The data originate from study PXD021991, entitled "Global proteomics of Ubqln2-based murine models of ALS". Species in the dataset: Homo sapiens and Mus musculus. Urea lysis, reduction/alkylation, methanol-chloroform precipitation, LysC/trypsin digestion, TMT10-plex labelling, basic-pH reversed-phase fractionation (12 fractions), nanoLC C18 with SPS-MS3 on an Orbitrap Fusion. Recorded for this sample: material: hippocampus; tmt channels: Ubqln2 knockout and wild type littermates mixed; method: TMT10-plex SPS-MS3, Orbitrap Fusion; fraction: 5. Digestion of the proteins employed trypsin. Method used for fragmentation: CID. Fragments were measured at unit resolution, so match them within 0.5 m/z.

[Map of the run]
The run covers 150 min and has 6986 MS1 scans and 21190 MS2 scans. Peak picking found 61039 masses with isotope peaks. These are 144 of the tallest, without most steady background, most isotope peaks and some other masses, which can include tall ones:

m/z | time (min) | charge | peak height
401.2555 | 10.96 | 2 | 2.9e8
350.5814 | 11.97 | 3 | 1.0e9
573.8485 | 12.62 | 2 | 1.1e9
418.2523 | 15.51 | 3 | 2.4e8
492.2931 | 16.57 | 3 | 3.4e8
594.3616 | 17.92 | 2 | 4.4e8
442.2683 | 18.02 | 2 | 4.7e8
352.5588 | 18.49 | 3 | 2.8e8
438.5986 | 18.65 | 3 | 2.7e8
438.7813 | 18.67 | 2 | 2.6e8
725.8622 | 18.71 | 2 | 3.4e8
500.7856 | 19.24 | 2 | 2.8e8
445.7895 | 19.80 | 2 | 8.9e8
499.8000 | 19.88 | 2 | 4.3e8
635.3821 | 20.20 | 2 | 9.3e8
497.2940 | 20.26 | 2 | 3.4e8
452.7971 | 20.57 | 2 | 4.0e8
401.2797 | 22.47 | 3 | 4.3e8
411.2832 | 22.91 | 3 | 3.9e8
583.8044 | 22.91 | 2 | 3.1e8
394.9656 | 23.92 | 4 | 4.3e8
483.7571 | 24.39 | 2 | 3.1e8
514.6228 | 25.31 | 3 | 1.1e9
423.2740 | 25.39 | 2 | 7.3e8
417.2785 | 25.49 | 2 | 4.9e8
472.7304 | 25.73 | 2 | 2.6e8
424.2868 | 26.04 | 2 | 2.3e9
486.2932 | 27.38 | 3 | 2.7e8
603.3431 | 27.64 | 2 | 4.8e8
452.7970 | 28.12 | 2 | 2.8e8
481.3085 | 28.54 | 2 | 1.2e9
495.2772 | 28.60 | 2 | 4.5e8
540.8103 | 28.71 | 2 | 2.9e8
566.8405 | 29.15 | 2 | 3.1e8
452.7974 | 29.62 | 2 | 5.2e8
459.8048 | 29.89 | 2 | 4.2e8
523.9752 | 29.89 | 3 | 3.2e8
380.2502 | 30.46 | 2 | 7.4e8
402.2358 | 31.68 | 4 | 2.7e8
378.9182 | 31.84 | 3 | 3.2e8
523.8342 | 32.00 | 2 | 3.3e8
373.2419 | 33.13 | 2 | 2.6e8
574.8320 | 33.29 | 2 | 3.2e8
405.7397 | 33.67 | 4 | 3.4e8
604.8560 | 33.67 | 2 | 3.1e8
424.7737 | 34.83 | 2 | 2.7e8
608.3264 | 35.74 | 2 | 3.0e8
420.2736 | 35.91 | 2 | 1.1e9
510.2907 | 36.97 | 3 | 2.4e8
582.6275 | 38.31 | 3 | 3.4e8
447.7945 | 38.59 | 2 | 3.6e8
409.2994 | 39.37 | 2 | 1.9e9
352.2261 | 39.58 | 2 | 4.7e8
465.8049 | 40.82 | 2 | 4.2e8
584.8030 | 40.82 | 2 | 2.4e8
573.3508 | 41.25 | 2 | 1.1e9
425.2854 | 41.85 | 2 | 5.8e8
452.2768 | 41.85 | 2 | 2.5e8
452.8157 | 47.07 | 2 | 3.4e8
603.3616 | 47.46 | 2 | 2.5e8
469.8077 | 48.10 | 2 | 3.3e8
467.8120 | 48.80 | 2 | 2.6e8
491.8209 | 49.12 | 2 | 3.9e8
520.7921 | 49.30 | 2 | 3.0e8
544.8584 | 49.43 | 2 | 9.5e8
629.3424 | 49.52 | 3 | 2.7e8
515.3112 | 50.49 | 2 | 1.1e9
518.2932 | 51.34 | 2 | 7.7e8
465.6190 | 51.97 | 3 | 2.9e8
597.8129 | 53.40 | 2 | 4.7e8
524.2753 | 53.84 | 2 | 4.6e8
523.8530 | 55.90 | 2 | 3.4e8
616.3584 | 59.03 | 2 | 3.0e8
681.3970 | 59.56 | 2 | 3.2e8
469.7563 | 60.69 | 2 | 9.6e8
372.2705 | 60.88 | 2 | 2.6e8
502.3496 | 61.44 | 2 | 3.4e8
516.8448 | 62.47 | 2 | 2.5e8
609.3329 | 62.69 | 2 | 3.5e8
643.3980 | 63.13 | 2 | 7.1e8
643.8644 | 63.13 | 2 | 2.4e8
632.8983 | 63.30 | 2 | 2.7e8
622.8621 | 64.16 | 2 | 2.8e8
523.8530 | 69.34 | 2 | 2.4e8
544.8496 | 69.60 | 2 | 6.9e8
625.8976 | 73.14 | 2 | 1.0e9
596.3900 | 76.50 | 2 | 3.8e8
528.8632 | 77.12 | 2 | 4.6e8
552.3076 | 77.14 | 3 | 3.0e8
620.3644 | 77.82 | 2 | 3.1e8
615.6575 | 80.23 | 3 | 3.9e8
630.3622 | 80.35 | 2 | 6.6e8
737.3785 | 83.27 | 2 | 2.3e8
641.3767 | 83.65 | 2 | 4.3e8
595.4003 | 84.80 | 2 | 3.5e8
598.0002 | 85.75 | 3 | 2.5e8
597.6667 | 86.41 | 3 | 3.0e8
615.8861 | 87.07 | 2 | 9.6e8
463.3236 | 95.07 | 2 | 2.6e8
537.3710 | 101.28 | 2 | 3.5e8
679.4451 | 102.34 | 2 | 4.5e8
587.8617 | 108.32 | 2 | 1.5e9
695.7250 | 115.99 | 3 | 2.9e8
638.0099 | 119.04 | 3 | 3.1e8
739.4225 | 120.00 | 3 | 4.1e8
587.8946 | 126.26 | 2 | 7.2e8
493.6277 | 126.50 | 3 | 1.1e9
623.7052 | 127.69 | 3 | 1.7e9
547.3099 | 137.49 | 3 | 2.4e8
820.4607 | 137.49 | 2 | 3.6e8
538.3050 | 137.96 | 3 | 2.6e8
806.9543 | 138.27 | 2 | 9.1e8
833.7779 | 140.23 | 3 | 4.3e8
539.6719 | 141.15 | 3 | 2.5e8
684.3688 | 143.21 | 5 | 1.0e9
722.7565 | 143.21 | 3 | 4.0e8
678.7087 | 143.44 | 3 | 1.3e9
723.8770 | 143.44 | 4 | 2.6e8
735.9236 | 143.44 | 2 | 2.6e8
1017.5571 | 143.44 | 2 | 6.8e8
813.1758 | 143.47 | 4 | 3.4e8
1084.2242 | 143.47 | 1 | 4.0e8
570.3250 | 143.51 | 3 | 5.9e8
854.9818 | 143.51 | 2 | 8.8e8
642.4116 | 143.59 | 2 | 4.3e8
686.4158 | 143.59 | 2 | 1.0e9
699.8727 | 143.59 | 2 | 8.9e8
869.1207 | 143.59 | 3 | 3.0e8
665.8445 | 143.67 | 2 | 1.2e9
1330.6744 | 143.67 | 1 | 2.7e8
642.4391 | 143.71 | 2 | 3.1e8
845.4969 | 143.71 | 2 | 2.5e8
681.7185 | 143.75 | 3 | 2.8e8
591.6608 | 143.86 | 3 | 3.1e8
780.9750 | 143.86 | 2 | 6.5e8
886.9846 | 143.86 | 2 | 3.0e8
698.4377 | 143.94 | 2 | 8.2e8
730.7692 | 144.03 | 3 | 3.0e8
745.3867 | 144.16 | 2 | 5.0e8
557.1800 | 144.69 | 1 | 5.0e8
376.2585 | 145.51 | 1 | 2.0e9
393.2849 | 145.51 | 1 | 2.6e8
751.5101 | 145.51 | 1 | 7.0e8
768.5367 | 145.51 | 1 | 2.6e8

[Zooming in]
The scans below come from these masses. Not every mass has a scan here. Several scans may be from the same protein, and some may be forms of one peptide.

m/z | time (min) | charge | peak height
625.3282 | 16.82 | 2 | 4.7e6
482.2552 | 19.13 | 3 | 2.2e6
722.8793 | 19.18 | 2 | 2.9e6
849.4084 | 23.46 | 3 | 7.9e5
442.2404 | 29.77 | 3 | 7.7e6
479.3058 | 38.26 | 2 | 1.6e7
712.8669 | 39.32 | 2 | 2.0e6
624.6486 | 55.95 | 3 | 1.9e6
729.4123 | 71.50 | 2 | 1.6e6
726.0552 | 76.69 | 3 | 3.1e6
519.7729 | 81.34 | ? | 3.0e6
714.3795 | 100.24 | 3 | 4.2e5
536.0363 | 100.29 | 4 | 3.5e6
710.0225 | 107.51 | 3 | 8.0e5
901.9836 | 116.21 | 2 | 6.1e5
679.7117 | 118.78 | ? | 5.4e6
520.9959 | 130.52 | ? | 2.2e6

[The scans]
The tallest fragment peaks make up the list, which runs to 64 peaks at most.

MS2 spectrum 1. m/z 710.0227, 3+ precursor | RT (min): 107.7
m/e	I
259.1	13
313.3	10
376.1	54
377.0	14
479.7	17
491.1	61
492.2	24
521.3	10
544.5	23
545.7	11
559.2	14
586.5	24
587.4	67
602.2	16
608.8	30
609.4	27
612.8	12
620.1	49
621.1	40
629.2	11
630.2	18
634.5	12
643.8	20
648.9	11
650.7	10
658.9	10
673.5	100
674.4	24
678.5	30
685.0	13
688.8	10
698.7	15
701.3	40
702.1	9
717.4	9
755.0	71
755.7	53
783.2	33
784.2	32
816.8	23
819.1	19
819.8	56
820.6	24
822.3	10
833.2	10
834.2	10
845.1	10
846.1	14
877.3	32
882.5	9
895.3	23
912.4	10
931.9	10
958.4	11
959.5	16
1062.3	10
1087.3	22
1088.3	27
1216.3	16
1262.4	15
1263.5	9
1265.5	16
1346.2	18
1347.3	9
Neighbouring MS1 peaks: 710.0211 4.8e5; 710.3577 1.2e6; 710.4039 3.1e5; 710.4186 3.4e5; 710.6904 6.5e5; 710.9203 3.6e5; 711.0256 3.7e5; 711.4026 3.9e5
Assigned peaks: 673.5 b9++; 755.0 b10++; 491.1 y2; 376.1 y1; 755.7 y10++; 620.1 y3; 783.2 y4; 608.8 b8++; 492.2 y2 isotope; 895.3 y5-NH3; 544.5 b7++; 1087.3 b7; 819.1 b11++; 479.7 b6++; 602.2 y3-H2O; 1216.3 b8; 377.0 y1 isotope; 958.4 b6; 845.1 b5; 912.4 y5; 521.3 y6++; 717.4 b4
Proposed sequence: (tmt)-QMEVQLEEEYEDK(tmt)
Confidence: 99%
Protein: Unconventional myosin-XVIIIa (Myo18a, Q9JMH9)

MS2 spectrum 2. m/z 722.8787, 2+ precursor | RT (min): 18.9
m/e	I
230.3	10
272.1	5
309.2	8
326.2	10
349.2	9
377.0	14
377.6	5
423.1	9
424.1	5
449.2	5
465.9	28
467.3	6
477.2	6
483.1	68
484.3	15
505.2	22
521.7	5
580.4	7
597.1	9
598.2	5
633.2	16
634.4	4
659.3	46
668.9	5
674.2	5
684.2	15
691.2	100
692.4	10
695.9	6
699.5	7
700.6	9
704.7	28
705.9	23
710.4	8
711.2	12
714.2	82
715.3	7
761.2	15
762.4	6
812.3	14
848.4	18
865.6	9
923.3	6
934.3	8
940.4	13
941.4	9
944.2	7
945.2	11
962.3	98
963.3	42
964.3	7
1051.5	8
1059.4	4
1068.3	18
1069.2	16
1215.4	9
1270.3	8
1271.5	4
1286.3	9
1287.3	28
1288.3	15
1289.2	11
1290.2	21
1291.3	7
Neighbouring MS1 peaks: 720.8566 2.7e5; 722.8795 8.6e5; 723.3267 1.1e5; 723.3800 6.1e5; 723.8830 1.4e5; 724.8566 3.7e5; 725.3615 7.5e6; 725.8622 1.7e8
Assigned peaks: 962.3 b6; 483.1 y4; 963.3 b6 isotope; 505.2 b2; 1068.3 y9; 848.4 b5; 633.2 b3; 1069.2 y9 isotope; 684.2 y6; 761.2 b4; 377.0 b1; 812.3 y7; 940.4 y8; 945.2 b6-NH3; 597.1 y5; 941.4 y8 isotope; 349.2 a1; 934.3 a6; 477.2 a2; 923.3 y8-NH3; 272.1 y2-NH3; 598.2 y5 isotope; 1059.4 b7; 634.4 b3 isotope
Proposed sequence: (tmt)-FQQQSNPPNR
Confidence: 99%
Protein: Protein TANC1 (Tanc1, Q0VGY8)

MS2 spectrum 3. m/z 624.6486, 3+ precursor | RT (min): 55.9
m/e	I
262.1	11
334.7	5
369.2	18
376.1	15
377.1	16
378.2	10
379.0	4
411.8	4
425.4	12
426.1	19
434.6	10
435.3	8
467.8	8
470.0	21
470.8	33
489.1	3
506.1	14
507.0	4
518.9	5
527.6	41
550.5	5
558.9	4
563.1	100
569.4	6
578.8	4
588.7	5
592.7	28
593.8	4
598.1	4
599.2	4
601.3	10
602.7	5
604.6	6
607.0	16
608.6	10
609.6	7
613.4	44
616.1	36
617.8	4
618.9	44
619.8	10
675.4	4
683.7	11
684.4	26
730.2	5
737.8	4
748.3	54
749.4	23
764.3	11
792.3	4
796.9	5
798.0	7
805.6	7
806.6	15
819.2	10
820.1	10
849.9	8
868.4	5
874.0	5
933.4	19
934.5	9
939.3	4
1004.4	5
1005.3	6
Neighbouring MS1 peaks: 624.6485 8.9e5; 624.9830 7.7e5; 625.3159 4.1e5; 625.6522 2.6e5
Assigned peaks: 563.1 b9++; 748.3 y6; 618.9 prec-H2O+++; 527.6 b8++; 749.4 y6 isotope; 470.0 b7++; 933.4 y8; 377.1 y3; 506.1 y4; 683.7 b11++; 262.1 y2; 819.2 y7; 601.3 y5-H2O; 434.6 b6++; 934.5 y8 isotope; 1004.4 y9; 334.7 b4++; 730.2 y6-H2O; 602.7 y11++; 868.4 b6; 507.0 y4 isotope; 489.1 y4-NH3
Proposed sequence: (tmt)-HSDVSLANAELEDSR
Confidence: 99%
Protein: Regulating synaptic membrane exocytosis protein 2 (Rims2, Q9EQZ7)

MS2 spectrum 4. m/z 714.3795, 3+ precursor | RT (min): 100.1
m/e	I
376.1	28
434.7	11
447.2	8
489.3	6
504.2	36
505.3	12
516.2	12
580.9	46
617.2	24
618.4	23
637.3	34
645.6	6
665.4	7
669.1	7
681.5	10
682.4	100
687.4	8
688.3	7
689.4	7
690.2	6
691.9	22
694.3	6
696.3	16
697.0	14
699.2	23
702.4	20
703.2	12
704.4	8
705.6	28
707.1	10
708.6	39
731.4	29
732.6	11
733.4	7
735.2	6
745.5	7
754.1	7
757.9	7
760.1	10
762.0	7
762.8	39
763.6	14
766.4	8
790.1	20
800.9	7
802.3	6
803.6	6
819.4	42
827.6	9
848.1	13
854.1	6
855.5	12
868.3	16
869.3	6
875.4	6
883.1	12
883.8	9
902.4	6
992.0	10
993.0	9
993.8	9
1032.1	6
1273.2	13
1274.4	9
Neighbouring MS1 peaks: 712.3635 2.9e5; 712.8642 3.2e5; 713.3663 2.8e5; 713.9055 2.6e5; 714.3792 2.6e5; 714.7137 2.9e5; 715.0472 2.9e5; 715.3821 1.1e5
Assigned peaks: 580.9 b8++; 819.4 b12++; 762.8 b11++ or y11++; 708.6 prec-H2O+++; 504.2 y3; 637.3 b9++; 731.4 y5; 376.1 y1; 705.6 b10++; 617.2 y4; 868.3 y6; 848.1 b13++; 516.2 b7++; 505.3 y3 isotope; 434.7 y6++; 447.2 y2; 902.4 b6; 869.3 y6 isotope
Proposed sequence: (tmt)-AGMEFHEELHNLGAK(tmt)
Confidence: 99%
Protein: Inactive phospholipase C-like protein 1 (Plcl1, Q3USB7)

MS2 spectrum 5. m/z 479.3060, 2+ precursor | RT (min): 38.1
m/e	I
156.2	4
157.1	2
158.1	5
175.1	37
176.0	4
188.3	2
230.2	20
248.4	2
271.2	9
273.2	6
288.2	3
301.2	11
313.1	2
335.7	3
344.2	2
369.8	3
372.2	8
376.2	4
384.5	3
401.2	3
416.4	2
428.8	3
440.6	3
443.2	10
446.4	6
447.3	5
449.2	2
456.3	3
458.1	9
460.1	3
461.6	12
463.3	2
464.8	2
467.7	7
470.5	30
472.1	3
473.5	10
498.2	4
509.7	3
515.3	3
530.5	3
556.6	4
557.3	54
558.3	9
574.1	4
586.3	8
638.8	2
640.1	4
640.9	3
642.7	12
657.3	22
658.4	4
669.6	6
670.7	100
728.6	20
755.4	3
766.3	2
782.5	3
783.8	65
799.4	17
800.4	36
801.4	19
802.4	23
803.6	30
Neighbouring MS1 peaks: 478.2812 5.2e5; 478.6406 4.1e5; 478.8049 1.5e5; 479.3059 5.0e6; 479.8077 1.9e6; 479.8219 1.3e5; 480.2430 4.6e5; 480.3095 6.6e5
Assigned peaks: 557.3 b4; 175.1 y1; 470.5 prec-H2O++; 657.3 y6; 301.2 b1; 443.2 b3; 271.2 y2-NH3; 558.3 b4 isotope; 586.3 y5; 372.2 b2; 273.2 a1; 158.1 y1-NH3; 658.4 y6 isotope; 515.3 y4; 288.2 y2; 755.4 a6; 401.2 y3; 344.2 a2
Proposed sequence: (tmt)-AAANIIR
Confidence: 90%
Could also be: (tmt)-AAANILR, probability 10%
These differ only by I and L, which have the same mass.
Protein: Ras-specific guanine nucleotide-releasing factor 1 (Rasgrf1, P27671) (or a close relative)

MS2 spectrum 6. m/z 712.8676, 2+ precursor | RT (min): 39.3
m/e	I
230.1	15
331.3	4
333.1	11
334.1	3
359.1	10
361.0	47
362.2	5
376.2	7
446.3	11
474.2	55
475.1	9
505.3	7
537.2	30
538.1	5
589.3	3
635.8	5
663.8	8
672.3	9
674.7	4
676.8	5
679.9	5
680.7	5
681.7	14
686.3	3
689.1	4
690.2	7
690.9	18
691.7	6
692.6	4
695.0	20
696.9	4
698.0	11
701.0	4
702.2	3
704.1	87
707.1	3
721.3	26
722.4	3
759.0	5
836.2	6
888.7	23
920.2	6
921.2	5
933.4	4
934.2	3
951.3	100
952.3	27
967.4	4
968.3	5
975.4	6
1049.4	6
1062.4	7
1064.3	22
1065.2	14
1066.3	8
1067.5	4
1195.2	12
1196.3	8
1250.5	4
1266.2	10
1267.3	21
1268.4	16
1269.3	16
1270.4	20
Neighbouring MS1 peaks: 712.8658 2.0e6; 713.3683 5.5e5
Assigned peaks: 951.3 y9; 704.1 prec-H2O++; 474.2 b2; 361.0 b1; 537.2 y5; 952.3 y9 isotope; 1064.3 y10; 1065.2 y10 isotope; 333.1 a1; 446.3 a2; 672.3 b4; 475.1 b2 isotope; 1062.4 b8; 975.4 b7; 836.2 y8-H2O; 362.2 b1 isotope; 538.1 y5 isotope; 933.4 y9-H2O; 1250.5 b10
Proposed sequence: (tmt)-MLPTSESSTSR
Confidence: 99%
Protein: [F-actin]-monooxygenase MICAL3 (Mical3, Q8CJ19)

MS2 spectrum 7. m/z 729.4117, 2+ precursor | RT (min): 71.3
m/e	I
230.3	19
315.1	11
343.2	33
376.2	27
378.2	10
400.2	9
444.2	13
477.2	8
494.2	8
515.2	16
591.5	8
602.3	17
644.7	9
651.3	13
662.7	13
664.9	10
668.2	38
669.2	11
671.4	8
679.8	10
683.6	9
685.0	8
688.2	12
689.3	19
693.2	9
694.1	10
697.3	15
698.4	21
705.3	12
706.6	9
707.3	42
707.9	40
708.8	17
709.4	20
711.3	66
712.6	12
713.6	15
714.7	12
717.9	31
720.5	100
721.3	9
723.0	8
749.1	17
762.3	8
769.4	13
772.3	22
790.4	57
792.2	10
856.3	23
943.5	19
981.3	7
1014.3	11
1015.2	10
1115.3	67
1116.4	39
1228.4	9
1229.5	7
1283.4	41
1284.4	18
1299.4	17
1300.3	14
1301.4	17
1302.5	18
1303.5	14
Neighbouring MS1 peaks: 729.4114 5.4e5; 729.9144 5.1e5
Assigned peaks: 720.5 prec-H2O++; 1115.3 y11; 790.4 b6; 1283.4 b11; 1116.4 y11 isotope; 668.2 y6; 343.2 b1; 856.3 y8; 772.3 b6-H2O; 689.3 b5; 943.5 y9; 1284.4 b11 isotope; 602.3 b4; 515.2 b3; 769.4 y7; 444.2 b2; 651.3 y6-NH3; 669.2 y6 isotope; 315.1 a1; 1014.3 y10; 671.4 b5-H2O; 762.3 a6
Proposed sequence: (tmt)-LTASSTPPALDR
Confidence: 99%
Protein: Exportin-4 (Xpo4, Q9ESJ0)

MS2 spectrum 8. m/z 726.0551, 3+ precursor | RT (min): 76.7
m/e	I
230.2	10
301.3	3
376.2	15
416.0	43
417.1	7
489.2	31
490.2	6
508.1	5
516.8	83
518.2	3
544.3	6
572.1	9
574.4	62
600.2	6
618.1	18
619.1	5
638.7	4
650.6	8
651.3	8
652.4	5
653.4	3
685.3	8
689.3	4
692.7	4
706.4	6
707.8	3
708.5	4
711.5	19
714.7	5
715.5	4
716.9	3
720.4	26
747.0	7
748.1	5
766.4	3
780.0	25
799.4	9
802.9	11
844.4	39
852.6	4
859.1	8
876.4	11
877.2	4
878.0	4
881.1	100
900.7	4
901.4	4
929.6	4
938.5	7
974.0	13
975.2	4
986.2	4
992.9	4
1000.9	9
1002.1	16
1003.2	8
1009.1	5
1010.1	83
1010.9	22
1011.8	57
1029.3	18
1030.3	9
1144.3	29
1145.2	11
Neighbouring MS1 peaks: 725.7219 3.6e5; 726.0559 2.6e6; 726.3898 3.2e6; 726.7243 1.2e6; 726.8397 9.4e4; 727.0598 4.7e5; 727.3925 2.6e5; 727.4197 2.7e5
Assigned peaks: 881.1 y13++; 516.8 y6++; 574.4 y7++; 416.0 b2; 844.4 b13++; 489.2 y2; 1144.3 b9; 780.0 b12++; 618.1 y3; 1029.3 b8; 376.2 y1; 876.4 y5; 1145.2 b9 isotope; 802.9 y11++; 1030.3 b8 isotope; 572.1 b4; 799.4 b6; 685.3 b5; 650.6 b10++; 938.5 y14++; 417.1 b2 isotope; 490.2 y2 isotope; 600.2 y3-H2O; 619.1 y3 isotope; 715.5 b11++; 689.3 y9++; 638.7 y8++; 900.7 b14++; 877.2 y5 isotope
Proposed sequence: (tmt)-AN(deam)GVLNTEDREEEIK(tmt)
Confidence: 98%
Protein: ERC protein 2 (Erc2, Q6PH08)

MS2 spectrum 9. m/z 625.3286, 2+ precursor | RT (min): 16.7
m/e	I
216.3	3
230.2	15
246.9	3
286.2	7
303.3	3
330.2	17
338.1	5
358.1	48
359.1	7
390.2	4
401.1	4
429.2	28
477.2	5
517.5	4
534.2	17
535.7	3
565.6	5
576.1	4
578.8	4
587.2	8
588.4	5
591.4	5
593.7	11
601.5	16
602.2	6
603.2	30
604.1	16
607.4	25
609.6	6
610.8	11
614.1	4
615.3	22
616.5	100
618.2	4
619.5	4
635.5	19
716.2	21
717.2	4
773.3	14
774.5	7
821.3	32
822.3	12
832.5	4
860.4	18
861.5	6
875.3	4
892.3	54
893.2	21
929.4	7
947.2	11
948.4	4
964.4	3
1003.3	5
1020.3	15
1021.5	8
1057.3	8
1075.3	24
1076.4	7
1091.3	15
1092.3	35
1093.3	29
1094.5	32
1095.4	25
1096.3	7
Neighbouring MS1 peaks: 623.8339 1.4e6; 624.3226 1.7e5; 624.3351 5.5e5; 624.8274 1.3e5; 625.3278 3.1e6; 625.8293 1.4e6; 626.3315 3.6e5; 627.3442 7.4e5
Assigned peaks: 616.5 prec-H2O++; 892.3 y8; 358.1 b1; 821.3 y7; 429.2 b2; 1075.3 b8; 615.3 b3; 716.2 b4; 893.2 y8 isotope; 860.4 b6; 330.2 a1; 534.2 y5; 230.2 y4-H2O++; 773.3 b5; 822.3 y7 isotope; 587.2 a3; 929.4 b7-H2O; 774.5 b5 isotope; 359.1 b1 isotope; 1076.4 b8 isotope; 861.5 b6 isotope; 477.2 y4; 832.5 a6; 390.2 y3; 717.2 b4 isotope; 875.3 y8-NH3; 401.1 a2; 618.2 y6-NH3
Proposed sequence: (tmt)-QAWTGSSQR
Confidence: 99%
Protein: Voltage-dependent L-type calcium channel subunit beta-3 (Cacnb3, P54285)

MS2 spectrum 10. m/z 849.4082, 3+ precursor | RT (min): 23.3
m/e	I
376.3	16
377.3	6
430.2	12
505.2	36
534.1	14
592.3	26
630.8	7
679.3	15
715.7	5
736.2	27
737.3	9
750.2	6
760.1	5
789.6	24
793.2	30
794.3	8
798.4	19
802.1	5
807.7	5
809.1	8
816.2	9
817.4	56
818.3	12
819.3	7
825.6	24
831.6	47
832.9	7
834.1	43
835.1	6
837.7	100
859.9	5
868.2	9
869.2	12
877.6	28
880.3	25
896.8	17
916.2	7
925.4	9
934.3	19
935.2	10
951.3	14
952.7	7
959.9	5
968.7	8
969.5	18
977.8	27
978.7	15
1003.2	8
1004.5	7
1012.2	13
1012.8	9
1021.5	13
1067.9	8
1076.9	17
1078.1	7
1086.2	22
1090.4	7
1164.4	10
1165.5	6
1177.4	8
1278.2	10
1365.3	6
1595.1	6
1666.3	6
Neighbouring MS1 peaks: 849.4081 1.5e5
Assigned peaks: 834.1 b15++; 505.2 y2; 793.2 y6; 877.6 b16++; 736.2 y5; 977.8 b19++; 592.3 y3; 880.3 y7; 1086.2 b21++; 798.4 b14++; 934.3 b18++ or y8-NH3; 1076.9 b21-H2O++; 896.8 b17-H2O++; 376.3 y1; 679.3 y4; 951.3 y8; 1021.5 b20++; 430.2 b2; 1164.4 y10-NH3; 1278.2 b11; 737.3 y5 isotope; 925.4 b18-H2O++; 868.2 b16-H2O++; 968.7 b19-H2O++; 794.3 y6 isotope; 1177.4 b10; 630.8 b11-H2O++; 1090.4 b9; 916.2 y17++; 1365.3 b12; 1165.5 y10-NH3 isotope; 377.3 y1 isotope; 959.9 y18++
Proposed sequence: (tmt)-EAPTSSSSNSTSTEASGGSSEK(tmt)
Confidence: 99%
Protein: Zinc finger and BTB domain-containing protein 11 (Zbtb11, G5E8B9)

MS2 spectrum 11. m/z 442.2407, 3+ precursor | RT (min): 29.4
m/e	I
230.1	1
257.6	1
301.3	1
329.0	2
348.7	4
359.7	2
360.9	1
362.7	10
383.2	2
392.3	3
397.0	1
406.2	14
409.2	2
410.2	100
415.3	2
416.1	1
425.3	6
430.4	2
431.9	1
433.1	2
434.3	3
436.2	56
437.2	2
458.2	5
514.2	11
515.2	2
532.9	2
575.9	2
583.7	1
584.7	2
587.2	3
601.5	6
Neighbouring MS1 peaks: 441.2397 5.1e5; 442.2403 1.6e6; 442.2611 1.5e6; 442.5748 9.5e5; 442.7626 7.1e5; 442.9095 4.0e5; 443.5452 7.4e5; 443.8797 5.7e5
Assigned peaks: 436.2 prec-H2O+++; 406.2 b5++; 514.2 y4; 362.7 b4++; 458.2 b2; 587.2 b3; 434.3 y7++; 575.9 b8++; 329.0 b1; 515.2 y4 isotope
Proposed sequence: (tmt)-VEEHSPLER
Confidence: 99%
Protein: Voltage-dependent L-type calcium channel subunit beta-3 (Cacnb3, P54285)

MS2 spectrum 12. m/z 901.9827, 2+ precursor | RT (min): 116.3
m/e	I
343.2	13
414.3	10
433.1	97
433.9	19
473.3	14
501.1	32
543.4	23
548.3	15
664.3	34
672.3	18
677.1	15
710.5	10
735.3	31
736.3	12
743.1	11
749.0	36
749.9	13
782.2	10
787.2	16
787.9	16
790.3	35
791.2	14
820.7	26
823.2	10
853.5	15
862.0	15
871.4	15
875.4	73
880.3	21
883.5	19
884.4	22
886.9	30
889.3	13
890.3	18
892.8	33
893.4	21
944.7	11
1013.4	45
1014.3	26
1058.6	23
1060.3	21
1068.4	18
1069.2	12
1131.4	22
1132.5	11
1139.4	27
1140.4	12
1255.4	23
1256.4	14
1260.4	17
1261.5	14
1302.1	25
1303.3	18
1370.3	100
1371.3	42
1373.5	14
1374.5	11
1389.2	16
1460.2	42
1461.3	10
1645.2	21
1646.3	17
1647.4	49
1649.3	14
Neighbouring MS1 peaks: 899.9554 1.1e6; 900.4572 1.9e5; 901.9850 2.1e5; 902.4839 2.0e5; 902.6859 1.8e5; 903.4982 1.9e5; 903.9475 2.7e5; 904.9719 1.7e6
Assigned peaks: 1370.3 b10; 433.1 y2; 1013.4 b7; 1460.2 y11; 1371.3 b10 isotope; 790.3 y5; 664.3 b4; 892.8 prec-H2O++; 501.1 b3; 735.3 b5; 1139.4 y8; 1014.3 b7 isotope; 1255.4 b9; 880.3 b6-H2O; 433.9 y2 isotope; 1068.4 y7; 677.1 y4; 548.3 y3; 473.3 a3; 1373.5 y10; 791.2 y5 isotope; 1256.4 b9 isotope; 343.2 b1; 736.3 b5 isotope; 1140.4 y8 isotope; 1069.2 y7 isotope; 1374.5 y10 isotope; 1461.3 y11 isotope
Proposed sequence: (tmt)-LSAYAYDIEDGK(tmt)
Confidence: 99%
Protein: [F-actin]-monooxygenase MICAL3 (Mical3, Q8CJ19)

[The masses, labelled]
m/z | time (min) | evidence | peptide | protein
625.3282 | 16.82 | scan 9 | (tmt)-QAWTGSSQR | Cacnb3
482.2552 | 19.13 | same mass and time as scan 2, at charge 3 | (tmt)-FQQQSNPPNR | Tanc1
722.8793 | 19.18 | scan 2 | (tmt)-FQQQSNPPNR | Tanc1
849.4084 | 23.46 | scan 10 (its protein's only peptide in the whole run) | (tmt)-EAPTSSSSNSTSTEASGGSSEK(tmt) | Zbtb11 (rests on one peptide)
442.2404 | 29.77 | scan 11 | (tmt)-VEEHSPLER | Cacnb3
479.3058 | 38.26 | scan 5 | (tmt)-AAANIIR | Rasgrf1 (or a close relative)
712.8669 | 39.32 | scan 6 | (tmt)-MLPTSESSTSR | Mical3
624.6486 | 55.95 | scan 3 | (tmt)-HSDVSLANAELEDSR | Rims2
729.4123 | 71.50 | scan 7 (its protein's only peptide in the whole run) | (tmt)-LTASSTPPALDR | Xpo4 (rests on one peptide)
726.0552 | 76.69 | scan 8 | (tmt)-AN(deam)GVLNTEDREEEIK(tmt) | Erc2
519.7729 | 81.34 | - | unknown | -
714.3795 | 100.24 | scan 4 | (tmt)-AGMEFHEELHNLGAK(tmt) | Plcl1
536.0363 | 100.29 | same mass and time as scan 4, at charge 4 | (tmt)-AGMEFHEELHNLGAK(tmt) | Plcl1
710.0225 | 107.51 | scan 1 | (tmt)-QMEVQLEEEYEDK(tmt) | Myo18a
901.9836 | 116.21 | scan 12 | (tmt)-LSAYAYDIEDGK(tmt) | Mical3
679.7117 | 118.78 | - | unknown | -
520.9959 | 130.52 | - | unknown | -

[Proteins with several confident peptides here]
- Scans 6 and 12: 2 peptides of [F-actin]-monooxygenase MICAL3 (Mical3, Q8CJ19). These scans cover residues 800-811 and 1051-1061 of its 1993 residues.
- Scans 9 and 11: 2 peptides of Voltage-dependent L-type calcium channel subunit beta-3 (Cacnb3, P54285). These scans cover residues 389-397 and 412-420 of its 484 residues.